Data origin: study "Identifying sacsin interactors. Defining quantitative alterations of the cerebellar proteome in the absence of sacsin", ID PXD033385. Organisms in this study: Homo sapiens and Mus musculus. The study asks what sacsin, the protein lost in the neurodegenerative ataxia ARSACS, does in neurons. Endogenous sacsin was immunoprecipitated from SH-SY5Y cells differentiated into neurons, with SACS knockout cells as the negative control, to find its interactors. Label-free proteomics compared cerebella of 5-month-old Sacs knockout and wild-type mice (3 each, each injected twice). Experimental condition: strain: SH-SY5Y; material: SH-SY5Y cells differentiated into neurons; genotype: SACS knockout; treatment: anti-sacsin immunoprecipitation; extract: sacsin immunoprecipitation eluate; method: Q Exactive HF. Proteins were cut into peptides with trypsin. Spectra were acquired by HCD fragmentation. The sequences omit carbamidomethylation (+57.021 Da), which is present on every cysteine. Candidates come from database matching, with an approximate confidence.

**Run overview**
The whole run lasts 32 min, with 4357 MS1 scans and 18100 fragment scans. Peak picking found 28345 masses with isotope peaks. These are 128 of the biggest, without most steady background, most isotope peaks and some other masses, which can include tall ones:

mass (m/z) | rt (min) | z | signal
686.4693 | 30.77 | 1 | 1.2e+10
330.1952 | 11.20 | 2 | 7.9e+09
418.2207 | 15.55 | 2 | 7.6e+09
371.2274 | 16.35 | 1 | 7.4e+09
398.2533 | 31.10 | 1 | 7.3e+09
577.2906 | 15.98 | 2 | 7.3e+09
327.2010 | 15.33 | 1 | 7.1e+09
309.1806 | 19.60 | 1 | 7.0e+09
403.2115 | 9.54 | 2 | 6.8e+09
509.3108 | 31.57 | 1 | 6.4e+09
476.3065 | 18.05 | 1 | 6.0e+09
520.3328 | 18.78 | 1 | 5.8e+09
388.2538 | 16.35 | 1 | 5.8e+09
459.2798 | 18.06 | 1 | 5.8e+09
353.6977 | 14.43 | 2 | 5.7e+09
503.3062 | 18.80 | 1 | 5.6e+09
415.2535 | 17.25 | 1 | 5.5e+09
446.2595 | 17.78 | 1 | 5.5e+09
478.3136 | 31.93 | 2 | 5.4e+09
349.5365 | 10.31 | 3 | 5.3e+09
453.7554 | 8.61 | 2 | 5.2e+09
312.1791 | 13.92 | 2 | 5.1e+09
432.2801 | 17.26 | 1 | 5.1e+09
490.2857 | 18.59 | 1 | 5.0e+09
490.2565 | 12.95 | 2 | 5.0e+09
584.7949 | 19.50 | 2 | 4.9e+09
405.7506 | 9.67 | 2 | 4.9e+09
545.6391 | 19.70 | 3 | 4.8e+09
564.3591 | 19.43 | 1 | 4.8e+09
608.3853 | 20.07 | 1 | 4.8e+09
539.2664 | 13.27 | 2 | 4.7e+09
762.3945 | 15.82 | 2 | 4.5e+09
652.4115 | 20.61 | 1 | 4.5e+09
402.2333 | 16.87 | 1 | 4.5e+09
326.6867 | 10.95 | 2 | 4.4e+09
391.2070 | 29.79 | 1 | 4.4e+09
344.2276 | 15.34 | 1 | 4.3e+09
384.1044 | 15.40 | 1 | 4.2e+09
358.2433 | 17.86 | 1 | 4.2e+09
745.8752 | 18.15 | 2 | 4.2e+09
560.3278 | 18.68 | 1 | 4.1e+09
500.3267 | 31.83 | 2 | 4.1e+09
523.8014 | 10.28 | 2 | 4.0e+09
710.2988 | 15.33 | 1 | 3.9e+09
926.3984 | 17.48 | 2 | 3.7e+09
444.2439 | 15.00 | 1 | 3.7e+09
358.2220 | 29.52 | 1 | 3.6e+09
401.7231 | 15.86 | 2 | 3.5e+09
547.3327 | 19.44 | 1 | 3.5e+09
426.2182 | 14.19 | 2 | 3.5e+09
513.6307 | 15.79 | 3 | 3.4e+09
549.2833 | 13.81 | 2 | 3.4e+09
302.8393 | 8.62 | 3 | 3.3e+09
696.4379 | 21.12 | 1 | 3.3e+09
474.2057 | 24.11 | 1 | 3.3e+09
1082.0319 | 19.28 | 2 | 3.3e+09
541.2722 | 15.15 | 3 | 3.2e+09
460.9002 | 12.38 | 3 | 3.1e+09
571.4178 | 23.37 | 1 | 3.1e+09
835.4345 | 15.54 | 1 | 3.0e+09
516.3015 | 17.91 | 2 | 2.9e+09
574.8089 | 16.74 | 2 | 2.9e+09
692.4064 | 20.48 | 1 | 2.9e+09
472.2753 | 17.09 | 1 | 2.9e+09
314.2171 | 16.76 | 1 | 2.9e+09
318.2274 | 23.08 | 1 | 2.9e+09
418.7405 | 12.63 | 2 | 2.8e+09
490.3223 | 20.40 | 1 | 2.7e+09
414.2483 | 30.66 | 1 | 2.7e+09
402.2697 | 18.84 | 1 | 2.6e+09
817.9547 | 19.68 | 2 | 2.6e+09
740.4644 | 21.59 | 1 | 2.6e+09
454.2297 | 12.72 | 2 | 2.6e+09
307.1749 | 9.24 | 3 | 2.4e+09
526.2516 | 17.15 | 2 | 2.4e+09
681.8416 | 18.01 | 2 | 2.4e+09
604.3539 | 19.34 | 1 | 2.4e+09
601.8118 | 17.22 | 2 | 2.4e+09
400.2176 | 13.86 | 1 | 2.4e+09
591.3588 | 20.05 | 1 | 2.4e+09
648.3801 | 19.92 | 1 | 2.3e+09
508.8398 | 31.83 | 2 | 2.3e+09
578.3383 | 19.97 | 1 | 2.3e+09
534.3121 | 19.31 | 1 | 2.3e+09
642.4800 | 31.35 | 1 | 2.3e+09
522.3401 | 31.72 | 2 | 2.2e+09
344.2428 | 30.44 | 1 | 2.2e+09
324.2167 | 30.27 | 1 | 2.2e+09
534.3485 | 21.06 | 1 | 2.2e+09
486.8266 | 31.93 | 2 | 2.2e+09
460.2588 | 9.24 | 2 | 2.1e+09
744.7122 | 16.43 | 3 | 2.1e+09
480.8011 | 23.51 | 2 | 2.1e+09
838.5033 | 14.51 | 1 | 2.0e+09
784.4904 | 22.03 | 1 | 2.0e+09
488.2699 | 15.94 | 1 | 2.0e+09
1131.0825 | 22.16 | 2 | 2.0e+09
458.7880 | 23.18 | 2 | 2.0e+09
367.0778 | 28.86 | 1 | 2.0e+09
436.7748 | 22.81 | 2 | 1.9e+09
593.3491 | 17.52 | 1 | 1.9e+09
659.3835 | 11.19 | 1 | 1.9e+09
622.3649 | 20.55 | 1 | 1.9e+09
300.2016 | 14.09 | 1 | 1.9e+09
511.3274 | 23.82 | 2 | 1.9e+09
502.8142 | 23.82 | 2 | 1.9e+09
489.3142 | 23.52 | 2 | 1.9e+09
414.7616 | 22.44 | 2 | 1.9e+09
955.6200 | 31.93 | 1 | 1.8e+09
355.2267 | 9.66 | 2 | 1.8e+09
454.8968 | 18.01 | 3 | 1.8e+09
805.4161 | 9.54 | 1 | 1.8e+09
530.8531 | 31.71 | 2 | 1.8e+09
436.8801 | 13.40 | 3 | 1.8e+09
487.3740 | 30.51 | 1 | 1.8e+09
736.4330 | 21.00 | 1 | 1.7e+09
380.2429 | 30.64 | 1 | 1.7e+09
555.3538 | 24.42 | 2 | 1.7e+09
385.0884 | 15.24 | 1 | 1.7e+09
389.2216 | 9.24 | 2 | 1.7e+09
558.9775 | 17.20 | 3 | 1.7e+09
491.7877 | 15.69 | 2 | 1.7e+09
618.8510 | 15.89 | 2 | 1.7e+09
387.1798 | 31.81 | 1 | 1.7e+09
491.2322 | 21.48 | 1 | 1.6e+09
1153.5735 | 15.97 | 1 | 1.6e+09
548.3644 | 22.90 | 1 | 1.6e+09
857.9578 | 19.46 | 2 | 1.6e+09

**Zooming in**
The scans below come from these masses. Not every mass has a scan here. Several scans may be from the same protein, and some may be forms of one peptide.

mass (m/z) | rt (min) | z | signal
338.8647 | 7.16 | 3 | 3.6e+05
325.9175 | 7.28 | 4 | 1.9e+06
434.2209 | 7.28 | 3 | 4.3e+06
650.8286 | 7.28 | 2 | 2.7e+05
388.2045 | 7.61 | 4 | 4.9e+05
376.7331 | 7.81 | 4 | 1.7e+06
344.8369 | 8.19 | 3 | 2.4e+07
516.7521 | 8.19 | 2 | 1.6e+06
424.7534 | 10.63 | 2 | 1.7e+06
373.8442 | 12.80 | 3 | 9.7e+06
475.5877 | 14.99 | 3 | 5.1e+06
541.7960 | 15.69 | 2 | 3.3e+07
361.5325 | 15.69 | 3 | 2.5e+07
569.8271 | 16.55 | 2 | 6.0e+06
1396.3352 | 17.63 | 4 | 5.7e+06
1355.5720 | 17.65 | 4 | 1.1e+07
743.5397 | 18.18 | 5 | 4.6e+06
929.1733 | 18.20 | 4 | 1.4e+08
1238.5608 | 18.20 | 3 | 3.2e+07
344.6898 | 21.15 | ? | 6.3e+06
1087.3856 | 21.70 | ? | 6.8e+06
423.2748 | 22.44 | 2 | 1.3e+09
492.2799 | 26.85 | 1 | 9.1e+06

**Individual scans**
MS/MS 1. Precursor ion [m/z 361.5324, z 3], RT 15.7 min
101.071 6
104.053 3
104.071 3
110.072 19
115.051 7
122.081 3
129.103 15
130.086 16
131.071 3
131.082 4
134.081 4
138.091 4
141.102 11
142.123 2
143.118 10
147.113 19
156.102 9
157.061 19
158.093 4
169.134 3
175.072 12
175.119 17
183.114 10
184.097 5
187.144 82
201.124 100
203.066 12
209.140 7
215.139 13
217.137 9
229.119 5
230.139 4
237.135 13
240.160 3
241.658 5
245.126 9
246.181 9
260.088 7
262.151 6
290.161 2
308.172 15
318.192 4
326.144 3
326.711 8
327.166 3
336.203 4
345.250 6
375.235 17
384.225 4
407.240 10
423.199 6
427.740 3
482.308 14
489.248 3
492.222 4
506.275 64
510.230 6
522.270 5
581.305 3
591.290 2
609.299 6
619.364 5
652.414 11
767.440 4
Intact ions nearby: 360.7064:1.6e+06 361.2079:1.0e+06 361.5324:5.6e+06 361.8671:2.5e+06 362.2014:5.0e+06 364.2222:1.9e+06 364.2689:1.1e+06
Match: DLSDGIHVVK
Confidence: 99%
Explained peaks:
ion	m/z
immonium H	110.072
y1-H2O	129.103
y1-NH3	130.086
y1	147.113
a2	201.124
b2	229.119
y4²⁺	241.658
y2	246.181
internal SDG	260.088
internal GIH	308.172
y6²⁺	326.711
internal HVV	336.203
y3	345.250
y7²⁺	384.225
internal GIHV	407.240
internal DGIH	423.199
y8²⁺	427.740
y4	482.308
y6	652.414
y7	767.440

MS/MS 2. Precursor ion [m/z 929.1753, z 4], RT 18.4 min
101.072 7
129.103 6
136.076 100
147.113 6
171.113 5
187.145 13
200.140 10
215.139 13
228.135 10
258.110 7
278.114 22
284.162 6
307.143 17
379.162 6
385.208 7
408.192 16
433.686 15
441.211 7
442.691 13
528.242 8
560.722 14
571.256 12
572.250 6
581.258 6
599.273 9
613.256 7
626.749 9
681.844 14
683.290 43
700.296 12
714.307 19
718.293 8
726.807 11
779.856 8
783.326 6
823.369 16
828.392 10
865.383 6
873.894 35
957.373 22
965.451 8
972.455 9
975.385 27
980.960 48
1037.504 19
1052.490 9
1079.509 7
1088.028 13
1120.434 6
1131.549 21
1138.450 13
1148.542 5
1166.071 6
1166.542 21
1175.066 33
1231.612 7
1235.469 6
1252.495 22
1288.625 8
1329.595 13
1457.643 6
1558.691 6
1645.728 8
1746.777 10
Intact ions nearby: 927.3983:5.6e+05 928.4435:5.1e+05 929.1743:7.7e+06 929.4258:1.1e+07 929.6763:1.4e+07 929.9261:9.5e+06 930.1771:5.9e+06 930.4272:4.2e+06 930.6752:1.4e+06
Match: TPQNSADCTYNLSSTLTLTSTQYNSHKEYTCK
Confidence: 95%
Explained peaks:
ion	m/z
immonium Q	101.072
y1-H2O	129.103
immonium Y	136.076
y1	147.113
a2	171.113
internal TL-CO	187.145
internal NL-CO	200.140
internal TL	215.139
internal NL	228.135
internal YN	278.114
y2	307.143
internal TYN	379.162
y3	408.192
b4	441.211
b5	528.242
y4	571.256
b6	599.273
internal PQNSAD	613.256
y5	700.296
b7	714.307
y12²⁺	779.856
y13²⁺	823.369
y6	828.392
y14-NH3²⁺	865.383
y14²⁺	873.894
b9-H2O	957.373
y7	965.451
y16-NH3²⁺	972.455
b9	975.385
y16²⁺	980.960
y17²⁺	1037.504
y8	1052.490
y18-NH3²⁺	1079.509
y18²⁺	1088.028
b10-H2O	1120.434
y19²⁺	1131.549
b10	1138.450
y9	1166.542
y20²⁺	1175.066
y21²⁺	1231.612
b11-NH3	1235.469
b11	1252.495
y22²⁺	1288.625
y10	1329.595
y11	1457.643
y12	1558.691
y13	1645.728
y14	1746.777

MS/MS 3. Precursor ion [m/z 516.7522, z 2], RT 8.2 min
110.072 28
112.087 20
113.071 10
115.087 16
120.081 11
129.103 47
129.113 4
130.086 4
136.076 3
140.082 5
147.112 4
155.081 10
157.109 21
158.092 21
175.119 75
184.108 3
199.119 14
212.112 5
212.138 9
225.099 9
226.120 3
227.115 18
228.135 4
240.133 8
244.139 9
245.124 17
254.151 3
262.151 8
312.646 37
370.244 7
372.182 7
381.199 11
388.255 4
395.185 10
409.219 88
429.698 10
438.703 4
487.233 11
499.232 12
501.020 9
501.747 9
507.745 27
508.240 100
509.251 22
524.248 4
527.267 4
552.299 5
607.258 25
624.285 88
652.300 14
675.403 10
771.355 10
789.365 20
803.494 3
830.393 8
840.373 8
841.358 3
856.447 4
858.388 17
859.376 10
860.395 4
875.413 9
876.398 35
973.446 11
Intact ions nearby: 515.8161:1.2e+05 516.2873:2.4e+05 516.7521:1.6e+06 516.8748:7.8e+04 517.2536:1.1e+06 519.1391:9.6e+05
Match: RSHQDFSR
Confidence: 99%
Explained peaks:
ion	m/z
immonium H	110.072
immonium R-NH3	112.087
immonium F	120.081
a1	129.113
y1-H2O	157.109
y1-NH3	158.092
y1	175.119
internal SH	225.099
b2-NH3	227.115
b2	244.139
y2-NH3	245.124
y2	262.151
b5²⁺	312.646
b3	381.199
y6²⁺	395.185
y3	409.219
b7²⁺	429.698
y7²⁺	438.703
prec-H2O²⁺	507.745
prec-NH3²⁺	508.240
y4	524.248
b5-NH3	607.258
b5	624.285
y5	652.300
b6	771.355
y6	789.365
a7	830.393
b7-H2O	840.373
b7-NH3	841.358
b7	858.388
y7-NH3	859.376
y7	876.398

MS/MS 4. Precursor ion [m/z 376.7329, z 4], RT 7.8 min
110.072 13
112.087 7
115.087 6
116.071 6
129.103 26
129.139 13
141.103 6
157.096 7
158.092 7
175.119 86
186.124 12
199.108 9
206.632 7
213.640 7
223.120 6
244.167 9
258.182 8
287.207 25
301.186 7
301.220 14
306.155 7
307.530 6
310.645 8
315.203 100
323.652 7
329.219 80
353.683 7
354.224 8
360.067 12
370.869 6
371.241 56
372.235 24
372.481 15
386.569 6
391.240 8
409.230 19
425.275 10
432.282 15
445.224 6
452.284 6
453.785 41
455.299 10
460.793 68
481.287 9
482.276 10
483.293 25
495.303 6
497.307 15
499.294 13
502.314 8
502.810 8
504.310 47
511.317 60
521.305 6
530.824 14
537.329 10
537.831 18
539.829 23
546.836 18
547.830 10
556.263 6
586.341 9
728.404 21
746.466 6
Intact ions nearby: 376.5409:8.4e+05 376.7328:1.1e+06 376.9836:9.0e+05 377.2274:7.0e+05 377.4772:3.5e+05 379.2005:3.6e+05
Match: VVSSVLQLGNIVFK via the M+1 peak
Confidence: 60%
Explained peaks:
ion	m/z
y1-H2O	129.103
a3	258.182

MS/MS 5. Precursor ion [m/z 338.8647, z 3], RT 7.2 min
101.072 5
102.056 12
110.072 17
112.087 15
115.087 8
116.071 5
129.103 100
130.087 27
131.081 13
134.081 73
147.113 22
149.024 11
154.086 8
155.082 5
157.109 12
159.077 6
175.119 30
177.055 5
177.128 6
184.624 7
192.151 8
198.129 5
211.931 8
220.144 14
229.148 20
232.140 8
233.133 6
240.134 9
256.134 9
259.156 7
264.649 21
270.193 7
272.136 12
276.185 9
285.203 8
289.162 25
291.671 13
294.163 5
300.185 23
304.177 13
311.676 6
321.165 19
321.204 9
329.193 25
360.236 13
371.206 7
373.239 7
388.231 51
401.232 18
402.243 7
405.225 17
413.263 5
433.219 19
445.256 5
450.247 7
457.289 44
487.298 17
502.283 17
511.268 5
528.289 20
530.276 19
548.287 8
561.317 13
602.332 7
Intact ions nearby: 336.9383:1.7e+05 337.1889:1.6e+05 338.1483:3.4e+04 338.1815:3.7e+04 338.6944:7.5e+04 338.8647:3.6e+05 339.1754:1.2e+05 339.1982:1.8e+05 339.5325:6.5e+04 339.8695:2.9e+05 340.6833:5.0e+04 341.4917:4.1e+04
Match: RKQDVVNR
Confidence: 99%
Explained peaks:
ion	m/z
immonium Q	101.072
immonium R-NH3	112.087
y1-H2O	157.109
y1	175.119
b3-H2O²⁺	198.129
b4-NH3²⁺	256.134
b4²⁺	264.649
y2-NH3	272.136
b2	285.203
y2	289.162
y3-NH3	371.206
y3	388.231
b3	413.263
y4	487.298
b4-NH3	511.268
b4	528.289
y5	602.332

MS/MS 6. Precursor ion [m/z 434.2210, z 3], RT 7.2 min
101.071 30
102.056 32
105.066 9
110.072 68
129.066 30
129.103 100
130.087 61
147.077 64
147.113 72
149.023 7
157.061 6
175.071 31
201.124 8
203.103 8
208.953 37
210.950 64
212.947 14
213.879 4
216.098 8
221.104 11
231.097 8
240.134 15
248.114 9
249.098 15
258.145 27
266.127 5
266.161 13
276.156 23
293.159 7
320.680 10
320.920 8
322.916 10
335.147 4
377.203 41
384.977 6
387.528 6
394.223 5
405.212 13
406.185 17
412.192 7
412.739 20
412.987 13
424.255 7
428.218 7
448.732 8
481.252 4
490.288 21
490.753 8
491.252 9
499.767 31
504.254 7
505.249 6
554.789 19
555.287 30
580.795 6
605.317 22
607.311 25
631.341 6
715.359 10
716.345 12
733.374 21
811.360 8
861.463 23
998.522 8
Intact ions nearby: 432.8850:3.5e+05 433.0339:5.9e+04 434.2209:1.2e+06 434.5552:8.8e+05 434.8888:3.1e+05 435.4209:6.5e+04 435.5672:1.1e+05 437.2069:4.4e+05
Match: SSQHKQDLTEK
Confidence: 99%
Explained peaks:
ion	m/z
immonium Q	101.071
immonium E	102.056
immonium H	110.072
y1-H2O	129.103
y1-NH3	130.087
a2	147.077
y1	147.113
b2-H2O	157.061
b2	175.071
internal TE-CO	203.103
internal SQ	216.098
internal TE	231.097
y2-H2O	258.145
internal QH	266.127
internal HK	266.161
y2	276.156
y3	377.203
y10³⁺	405.212
b7²⁺	406.185
prec-H2O³⁺	428.218
internal SQHK	481.252
y4	490.288
y8-NH3²⁺	491.252
y8²⁺	499.767
b9-H2O²⁺	504.254
y9-H2O²⁺	554.789
y9-NH3²⁺	555.287
y5	605.317
y10²⁺	607.311
y6-H2O	715.359
y6-NH3	716.345
y6	733.374
y7	861.463
y8	998.522

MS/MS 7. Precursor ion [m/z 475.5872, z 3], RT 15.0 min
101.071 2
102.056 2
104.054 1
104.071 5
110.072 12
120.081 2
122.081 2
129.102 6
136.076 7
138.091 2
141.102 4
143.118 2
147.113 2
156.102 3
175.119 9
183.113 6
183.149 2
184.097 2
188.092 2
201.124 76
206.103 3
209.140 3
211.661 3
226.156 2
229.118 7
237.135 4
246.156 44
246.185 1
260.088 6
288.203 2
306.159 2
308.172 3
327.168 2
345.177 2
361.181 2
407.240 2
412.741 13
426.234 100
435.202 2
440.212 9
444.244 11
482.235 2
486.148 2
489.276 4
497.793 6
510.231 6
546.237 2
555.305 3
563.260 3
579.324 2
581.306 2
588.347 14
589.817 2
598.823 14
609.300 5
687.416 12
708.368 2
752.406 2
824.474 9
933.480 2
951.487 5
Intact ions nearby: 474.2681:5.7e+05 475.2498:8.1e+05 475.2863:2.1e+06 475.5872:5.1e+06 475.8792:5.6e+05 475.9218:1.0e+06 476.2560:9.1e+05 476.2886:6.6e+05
Compared with scan 1, this peptide measures about 342.16 Da heavier. The peaks in common include scan 1's b2. Shifted by that mass, divided by the ion's charge: scan 1's y1 to 489.276 (y4 here), y2 to 588.347 (y5 here), y3 to 687.416 (y6 here), y4 to 824.474 (y7 here), y4²⁺ to 412.741 (y7²⁺ here).
Match: DLSDGIHVVKDAR
Confidence: 99%
Explained peaks:
ion	m/z
immonium H	110.072
y1	175.119
a2	201.124
internal HV-CO	209.140
b2	229.118
internal HV	237.135
y2	246.156
internal SDG	260.088
internal GIH	308.172
y3	361.181
internal GIHV	407.240
y7²⁺	412.741
y4	489.276
y9²⁺	497.793
y10²⁺	555.305
y5	588.347
y11-H2O²⁺	589.817
y11²⁺	598.823
y6	687.416
y7	824.474

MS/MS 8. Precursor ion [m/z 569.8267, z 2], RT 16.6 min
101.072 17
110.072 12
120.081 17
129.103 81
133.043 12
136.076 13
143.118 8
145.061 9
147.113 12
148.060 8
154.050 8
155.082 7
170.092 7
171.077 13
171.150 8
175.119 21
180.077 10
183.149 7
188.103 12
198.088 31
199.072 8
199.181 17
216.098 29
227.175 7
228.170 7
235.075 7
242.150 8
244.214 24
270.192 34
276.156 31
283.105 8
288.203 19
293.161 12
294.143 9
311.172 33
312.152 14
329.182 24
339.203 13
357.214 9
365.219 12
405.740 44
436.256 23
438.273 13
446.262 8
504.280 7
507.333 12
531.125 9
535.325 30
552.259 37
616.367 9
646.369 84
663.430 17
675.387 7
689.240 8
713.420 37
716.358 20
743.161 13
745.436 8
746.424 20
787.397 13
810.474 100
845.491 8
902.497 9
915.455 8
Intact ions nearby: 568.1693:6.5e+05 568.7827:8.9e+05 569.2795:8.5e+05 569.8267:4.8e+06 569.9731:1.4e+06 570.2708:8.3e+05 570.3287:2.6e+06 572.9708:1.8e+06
Match: QSLPPGLAVKE
Confidence: 99%
Explained peaks:
ion	m/z
a1	101.072
y1	148.060
a2	188.103
b2-H2O	198.088
b2-NH3	199.072
b2	216.098
internal GLA	242.150
y2	276.156
b3-H2O	311.172
b3-NH3	312.152
b3	329.182
internal PGLA	339.203
y7²⁺	357.214
internal LPPG	365.219
y8²⁺	405.740
internal PPGLA	436.256
internal PGLAV	438.273
y4	446.262
internal PPGLAV	535.325
y6	616.367
b7-H2O	675.387
y7	713.420
b8-H2O	746.424
y8	810.474
b9-H2O	845.491

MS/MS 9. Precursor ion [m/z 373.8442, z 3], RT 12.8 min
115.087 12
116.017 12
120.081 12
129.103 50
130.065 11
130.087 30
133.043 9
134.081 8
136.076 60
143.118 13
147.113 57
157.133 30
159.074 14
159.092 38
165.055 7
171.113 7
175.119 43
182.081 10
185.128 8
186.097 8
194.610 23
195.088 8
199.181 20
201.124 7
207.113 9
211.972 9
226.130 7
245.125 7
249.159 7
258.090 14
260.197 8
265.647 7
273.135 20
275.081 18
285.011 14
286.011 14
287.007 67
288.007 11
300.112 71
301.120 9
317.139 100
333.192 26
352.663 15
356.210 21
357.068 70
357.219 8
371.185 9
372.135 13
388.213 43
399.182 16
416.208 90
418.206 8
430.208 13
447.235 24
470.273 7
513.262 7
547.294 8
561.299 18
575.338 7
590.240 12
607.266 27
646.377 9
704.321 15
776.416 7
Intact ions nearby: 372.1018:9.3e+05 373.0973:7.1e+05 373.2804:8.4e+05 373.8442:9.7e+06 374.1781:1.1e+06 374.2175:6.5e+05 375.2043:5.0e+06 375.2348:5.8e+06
Match: CRVPCNWK
Confidence: 99%
Explained peaks:
ion	m/z
y1-H2O	129.103
y1-NH3	130.087
a1	133.043
y1	147.113
b2²⁺	159.074
immonium W	159.092
internal PC	258.090
internal CN	275.081
b2-NH3	300.112
b2	317.139
y2	333.192
y5²⁺	352.663
internal PCN	372.135
a3	388.213
b3-NH3	399.182
b3	416.208
y3-NH3	430.208
y3	447.235
b4	513.262
y4-NH3	590.240
y4	607.266
y5	704.321

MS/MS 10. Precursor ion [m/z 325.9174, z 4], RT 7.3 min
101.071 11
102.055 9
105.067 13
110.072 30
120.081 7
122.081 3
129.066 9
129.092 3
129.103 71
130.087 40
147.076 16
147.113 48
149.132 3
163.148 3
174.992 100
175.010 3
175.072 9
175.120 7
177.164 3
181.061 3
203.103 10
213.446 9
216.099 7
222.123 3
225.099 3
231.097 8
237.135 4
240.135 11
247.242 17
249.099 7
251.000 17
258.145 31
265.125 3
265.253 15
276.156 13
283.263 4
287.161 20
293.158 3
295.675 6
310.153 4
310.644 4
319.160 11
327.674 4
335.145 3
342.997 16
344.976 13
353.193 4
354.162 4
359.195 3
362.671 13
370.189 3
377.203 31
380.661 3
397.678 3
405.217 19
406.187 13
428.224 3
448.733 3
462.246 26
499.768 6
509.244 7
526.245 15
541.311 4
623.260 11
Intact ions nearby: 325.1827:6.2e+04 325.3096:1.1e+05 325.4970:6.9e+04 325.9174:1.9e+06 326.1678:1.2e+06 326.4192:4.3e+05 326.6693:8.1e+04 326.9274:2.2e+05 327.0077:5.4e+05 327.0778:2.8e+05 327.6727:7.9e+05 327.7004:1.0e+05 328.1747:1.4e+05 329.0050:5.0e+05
The same neutral mass as scan 6, in a different charge state and at about the same time. Recurring here: scan 6's b2, b7²⁺, y1, y2, y3 and y8²⁺.
Match: SSQHKQDLTEK
Confidence: 99%
Explained peaks:
ion	m/z
immonium Q	101.071
immonium E	102.055
immonium H	110.072
y1-H2O	129.103
y1-NH3	130.087
a2	147.076
y1	147.113
b2	175.072
y4-NH3²⁺	237.135
y2-H2O	258.145
y2	276.156
y3-H2O	359.195
y3	377.203
b7-NH3²⁺	397.678
b7²⁺	406.187
y8²⁺	499.768
internal HKQD	509.244

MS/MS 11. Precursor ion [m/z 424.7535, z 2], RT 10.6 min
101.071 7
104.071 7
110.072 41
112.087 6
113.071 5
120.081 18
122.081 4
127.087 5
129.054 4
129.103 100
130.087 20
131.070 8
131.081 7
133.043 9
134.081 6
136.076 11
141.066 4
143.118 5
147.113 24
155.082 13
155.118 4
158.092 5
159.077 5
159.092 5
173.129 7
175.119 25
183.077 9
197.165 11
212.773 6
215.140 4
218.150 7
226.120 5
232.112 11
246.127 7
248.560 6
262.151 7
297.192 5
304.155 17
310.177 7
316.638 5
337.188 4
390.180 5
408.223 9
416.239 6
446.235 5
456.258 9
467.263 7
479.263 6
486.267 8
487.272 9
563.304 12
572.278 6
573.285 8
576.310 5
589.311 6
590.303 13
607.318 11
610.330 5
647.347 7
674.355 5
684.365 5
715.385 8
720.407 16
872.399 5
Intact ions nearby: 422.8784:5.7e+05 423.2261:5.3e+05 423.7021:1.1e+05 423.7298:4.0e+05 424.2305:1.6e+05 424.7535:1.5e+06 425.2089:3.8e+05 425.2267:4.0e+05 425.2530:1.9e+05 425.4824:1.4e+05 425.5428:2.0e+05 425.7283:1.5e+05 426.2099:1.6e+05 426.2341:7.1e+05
Match: KIQNFAK
Confidence: 99%
Explained peaks:
ion	m/z
immonium Q	101.071
immonium F	120.081
y1-H2O	129.103
y1-NH3	130.087
y1	147.113
y2	218.150
prec-NH3²⁺	416.239
b4-NH3	467.263
y4	479.263
y5	607.318
y6	720.407

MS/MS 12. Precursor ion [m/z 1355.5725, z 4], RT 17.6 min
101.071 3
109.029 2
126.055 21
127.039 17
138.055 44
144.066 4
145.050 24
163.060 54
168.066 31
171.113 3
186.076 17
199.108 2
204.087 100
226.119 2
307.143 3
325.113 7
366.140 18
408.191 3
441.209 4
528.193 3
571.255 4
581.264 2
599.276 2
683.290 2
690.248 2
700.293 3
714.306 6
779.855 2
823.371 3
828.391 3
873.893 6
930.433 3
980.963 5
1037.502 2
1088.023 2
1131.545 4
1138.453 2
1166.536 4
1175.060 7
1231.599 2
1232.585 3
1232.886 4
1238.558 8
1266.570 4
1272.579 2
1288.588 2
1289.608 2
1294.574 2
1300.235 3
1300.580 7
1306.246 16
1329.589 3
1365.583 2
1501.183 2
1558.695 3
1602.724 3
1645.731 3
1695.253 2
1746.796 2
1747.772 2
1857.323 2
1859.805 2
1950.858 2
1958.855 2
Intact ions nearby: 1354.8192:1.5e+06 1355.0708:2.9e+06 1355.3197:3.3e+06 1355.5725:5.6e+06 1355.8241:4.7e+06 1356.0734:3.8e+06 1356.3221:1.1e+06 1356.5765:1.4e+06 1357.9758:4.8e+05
Match: TPQNSADCTYNLSSTLTLTSTQYNSHKEYTCK plus an N-glycan near 1705 Da; its composition is open, taking the precursor as the M+1 isotope peak
Confidence: 90%
Explained peaks:
ion	m/z
immonium Q	101.071
HexNAc fragment oxonium	138.055
HexNAc fragment oxonium	144.066
HexNAc-2H2O oxonium	168.066
a2	171.113
HexNAc-H2O oxonium	186.076
b2	199.108
HexNAc oxonium	204.087
internal PQ	226.119
y2	307.143
HexHexNAc oxonium	366.140
y3	408.191
b4	441.209
Hex2HexNAc oxonium	528.193
y4	571.255
b6-H2O	581.264
b6	599.276
y5	700.293
b7	714.306
y12²⁺	779.855
y13²⁺	823.371
y6	828.391
y14²⁺	873.893
y15²⁺	930.433
y16²⁺	980.963
y17²⁺	1037.502
y18²⁺	1088.023
y19²⁺	1131.545
b10	1138.453
y9	1166.536
y20²⁺	1175.060
y21²⁺	1231.599
Y0³⁺	1238.558
Y1³⁺	1306.246
y10	1329.589
b12	1365.583
y12	1558.695
y13	1645.731
b30-H2O²⁺	1695.253
y14	1746.796
Y0²⁺	1857.323
b18-NH3	1950.858
Y1²⁺	1958.855

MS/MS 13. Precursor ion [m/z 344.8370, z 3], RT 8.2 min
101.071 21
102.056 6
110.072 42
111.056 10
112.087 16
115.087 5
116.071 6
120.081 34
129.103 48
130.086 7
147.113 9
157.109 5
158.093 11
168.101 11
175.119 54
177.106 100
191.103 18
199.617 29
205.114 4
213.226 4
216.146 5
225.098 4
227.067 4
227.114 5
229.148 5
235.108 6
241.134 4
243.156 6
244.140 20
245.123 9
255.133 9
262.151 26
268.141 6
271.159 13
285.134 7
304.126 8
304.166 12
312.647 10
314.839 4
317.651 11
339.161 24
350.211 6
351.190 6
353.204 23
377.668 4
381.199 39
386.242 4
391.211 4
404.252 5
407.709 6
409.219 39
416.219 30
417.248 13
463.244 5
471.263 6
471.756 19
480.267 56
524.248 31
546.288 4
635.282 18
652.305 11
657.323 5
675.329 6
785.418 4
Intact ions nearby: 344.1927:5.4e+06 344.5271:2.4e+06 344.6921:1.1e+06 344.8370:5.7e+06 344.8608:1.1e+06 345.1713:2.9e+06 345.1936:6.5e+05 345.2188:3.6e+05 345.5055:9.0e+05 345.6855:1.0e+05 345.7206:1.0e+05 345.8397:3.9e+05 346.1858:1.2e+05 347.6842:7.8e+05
The same neutral mass as scan 3, in a different charge state and at about the same time. The peaks in common include that scan's b2, b3, b5²⁺, y1, y2, y3, y4 and y5.
Match: RSHQDFSR
Confidence: 99%
Explained peaks:
ion	m/z
immonium Q	101.071
immonium H	110.072
immonium R-NH3	112.087
immonium F	120.081
y1-H2O	157.109
y1-NH3	158.093
y1	175.119
b3²⁺	191.103
y3²⁺	205.114
a2	216.146
internal SH	225.098
b2-NH3	227.114
internal FS	235.108
b2	244.140
y2-NH3	245.123
b4²⁺	255.133
y2	262.151
b5²⁺	312.647
y5-H2O²⁺	317.651
prec-NH3³⁺	339.161
a3	353.204
b6-NH3²⁺	377.668
b3	381.199
y3-H2O	391.211
y3	409.219
y4	524.248
y5-NH3	635.282
y5	652.305

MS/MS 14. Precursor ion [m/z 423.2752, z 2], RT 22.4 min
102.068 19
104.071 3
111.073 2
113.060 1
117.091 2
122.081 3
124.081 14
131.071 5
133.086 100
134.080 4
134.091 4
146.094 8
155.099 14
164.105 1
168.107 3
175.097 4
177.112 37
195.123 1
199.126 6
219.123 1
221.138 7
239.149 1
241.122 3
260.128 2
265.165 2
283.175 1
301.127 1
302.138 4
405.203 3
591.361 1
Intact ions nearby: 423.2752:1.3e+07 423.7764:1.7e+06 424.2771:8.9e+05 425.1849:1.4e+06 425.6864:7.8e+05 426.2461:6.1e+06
Match: unidentified

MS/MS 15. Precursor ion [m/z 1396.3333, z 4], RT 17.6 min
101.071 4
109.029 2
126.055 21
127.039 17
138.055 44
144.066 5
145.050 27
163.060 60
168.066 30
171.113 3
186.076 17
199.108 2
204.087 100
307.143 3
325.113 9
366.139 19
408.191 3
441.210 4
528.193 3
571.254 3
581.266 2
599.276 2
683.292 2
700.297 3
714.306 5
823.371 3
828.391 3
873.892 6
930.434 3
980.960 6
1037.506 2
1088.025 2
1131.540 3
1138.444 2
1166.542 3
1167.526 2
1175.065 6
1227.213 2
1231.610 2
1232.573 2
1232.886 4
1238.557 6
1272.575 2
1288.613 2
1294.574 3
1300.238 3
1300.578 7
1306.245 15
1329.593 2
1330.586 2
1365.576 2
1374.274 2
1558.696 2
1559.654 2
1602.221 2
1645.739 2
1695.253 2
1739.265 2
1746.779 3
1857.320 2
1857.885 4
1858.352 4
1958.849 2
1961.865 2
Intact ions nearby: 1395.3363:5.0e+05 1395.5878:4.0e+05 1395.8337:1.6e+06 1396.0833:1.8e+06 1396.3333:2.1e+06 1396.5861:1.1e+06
Match: TPQNSADCTYNLSSTLTLTSTQYNSHKEYTCK plus an N-glycan near 1867 Da; its composition is open, taking the precursor as the M+2 isotope peak
Confidence: 90%
Explained peaks:
ion	m/z
immonium Q	101.071
HexNAc fragment oxonium	138.055
HexNAc fragment oxonium	144.066
HexNAc-2H2O oxonium	168.066
a2	171.113
HexNAc-H2O oxonium	186.076
b2	199.108
HexNAc oxonium	204.087
y2	307.143
HexHexNAc oxonium	366.139
y3	408.191
b4	441.210
Hex2HexNAc oxonium	528.193
y4	571.254
b6-H2O	581.266
b6	599.276
y5	700.297
b7	714.306
y13²⁺	823.371
y6	828.391
y14²⁺	873.892
y15²⁺	930.434
y16²⁺	980.960
y17²⁺	1037.506
y18²⁺	1088.025
y19²⁺	1131.540
b10	1138.444
y20²⁺	1175.065
y21²⁺	1231.610
Y0³⁺	1238.557
y22²⁺	1288.613
Y1³⁺	1306.245
y10	1329.593
y10+i	1330.586
b12	1365.576
y12	1558.696
y13	1645.739
b30-H2O²⁺	1695.253
y14	1746.779

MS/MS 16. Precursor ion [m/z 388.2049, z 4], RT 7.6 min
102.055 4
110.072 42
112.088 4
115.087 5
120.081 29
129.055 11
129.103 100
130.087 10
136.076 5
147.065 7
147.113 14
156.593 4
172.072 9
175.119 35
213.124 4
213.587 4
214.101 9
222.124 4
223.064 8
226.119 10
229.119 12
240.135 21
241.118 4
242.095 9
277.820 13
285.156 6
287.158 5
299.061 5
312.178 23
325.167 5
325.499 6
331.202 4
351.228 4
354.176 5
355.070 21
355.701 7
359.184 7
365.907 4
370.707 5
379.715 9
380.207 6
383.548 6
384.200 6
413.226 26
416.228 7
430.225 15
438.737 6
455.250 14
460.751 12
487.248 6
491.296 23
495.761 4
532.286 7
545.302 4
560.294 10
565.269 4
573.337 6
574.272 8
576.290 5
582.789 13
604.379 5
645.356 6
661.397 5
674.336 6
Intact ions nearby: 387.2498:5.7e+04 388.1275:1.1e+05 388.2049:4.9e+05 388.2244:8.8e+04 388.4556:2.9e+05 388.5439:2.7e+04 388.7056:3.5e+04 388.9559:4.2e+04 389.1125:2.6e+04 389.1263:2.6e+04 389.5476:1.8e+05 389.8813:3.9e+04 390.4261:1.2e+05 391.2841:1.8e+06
Match: KEKPQQHNFTHR
Confidence: 99%
Explained peaks:
ion	m/z
immonium E	102.055
immonium H	110.072
immonium R-NH3	112.088
immonium F	120.081
y2²⁺	156.593
y1	175.119
b2-H2O	240.135
b2-NH3	241.118
y2	312.178
internal PQQ	354.176
y3	413.226
b7-NH3²⁺	430.225
b7²⁺	438.737
b8-NH3²⁺	487.248
b8²⁺	495.761
y4	560.294
y9-NH3²⁺	574.272
y9²⁺	582.789
y5	674.336

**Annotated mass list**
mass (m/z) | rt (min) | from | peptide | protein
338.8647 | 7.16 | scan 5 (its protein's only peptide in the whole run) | RKQDVVNR | MAP7D3 (rests on one peptide)
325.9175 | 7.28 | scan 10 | SSQHKQDLTEK | CKAP4
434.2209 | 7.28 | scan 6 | SSQHKQDLTEK | CKAP4
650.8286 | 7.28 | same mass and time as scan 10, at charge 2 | SSQHKQDLTEK | CKAP4
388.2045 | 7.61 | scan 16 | KEKPQQHNFTHR | TBL2
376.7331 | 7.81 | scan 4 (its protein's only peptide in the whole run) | VVSSVLQLGNIVFK via the M+1 peak (uncertain) | MYH11, if the peptide is right (rests on one peptide)
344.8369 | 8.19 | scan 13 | RSHQDFSR | CKAP4
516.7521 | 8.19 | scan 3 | RSHQDFSR | CKAP4
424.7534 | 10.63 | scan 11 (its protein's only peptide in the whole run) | KIQNFAK | DDX41 (rests on one peptide)
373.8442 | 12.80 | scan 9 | CRVPCNWK | MDK
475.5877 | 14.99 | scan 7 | DLSDGIHVVKDAR | CKAP4
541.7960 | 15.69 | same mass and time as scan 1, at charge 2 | DLSDGIHVVK | CKAP4
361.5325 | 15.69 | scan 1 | DLSDGIHVVK | CKAP4
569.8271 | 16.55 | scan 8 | QSLPPGLAVKE | RPL38
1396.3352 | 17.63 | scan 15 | TPQNSADCTYNLSSTLTLTSTQYNSHKEYTCK carrying about 1867 Da of N-glycan of unsettled composition, taking the precursor as the M+2 isotope peak | -
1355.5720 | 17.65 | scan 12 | TPQNSADCTYNLSSTLTLTSTQYNSHKEYTCK plus an N-glycan near 1705 Da; its composition is open, taking the precursor as the M+1 isotope peak | -
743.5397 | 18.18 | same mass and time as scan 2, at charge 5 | TPQNSADCTYNLSSTLTLTSTQYNSHKEYTCK | -
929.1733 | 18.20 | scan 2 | TPQNSADCTYNLSSTLTLTSTQYNSHKEYTCK | -
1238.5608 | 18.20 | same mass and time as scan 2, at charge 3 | TPQNSADCTYNLSSTLTLTSTQYNSHKEYTCK | -
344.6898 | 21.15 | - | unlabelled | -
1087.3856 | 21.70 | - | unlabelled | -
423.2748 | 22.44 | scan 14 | likely an ethoxylated polymer, in a series 44.026 Da apart in neutral mass | -
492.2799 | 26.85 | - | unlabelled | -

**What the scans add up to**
- Scans 1, 3, 6, 7, 10 and 13: 4 peptides of Cytoskeleton-associated protein 4 (CKAP4, Q07065). These scans cover residues 139-146, 178-188 and 214-226 of its 602 residues.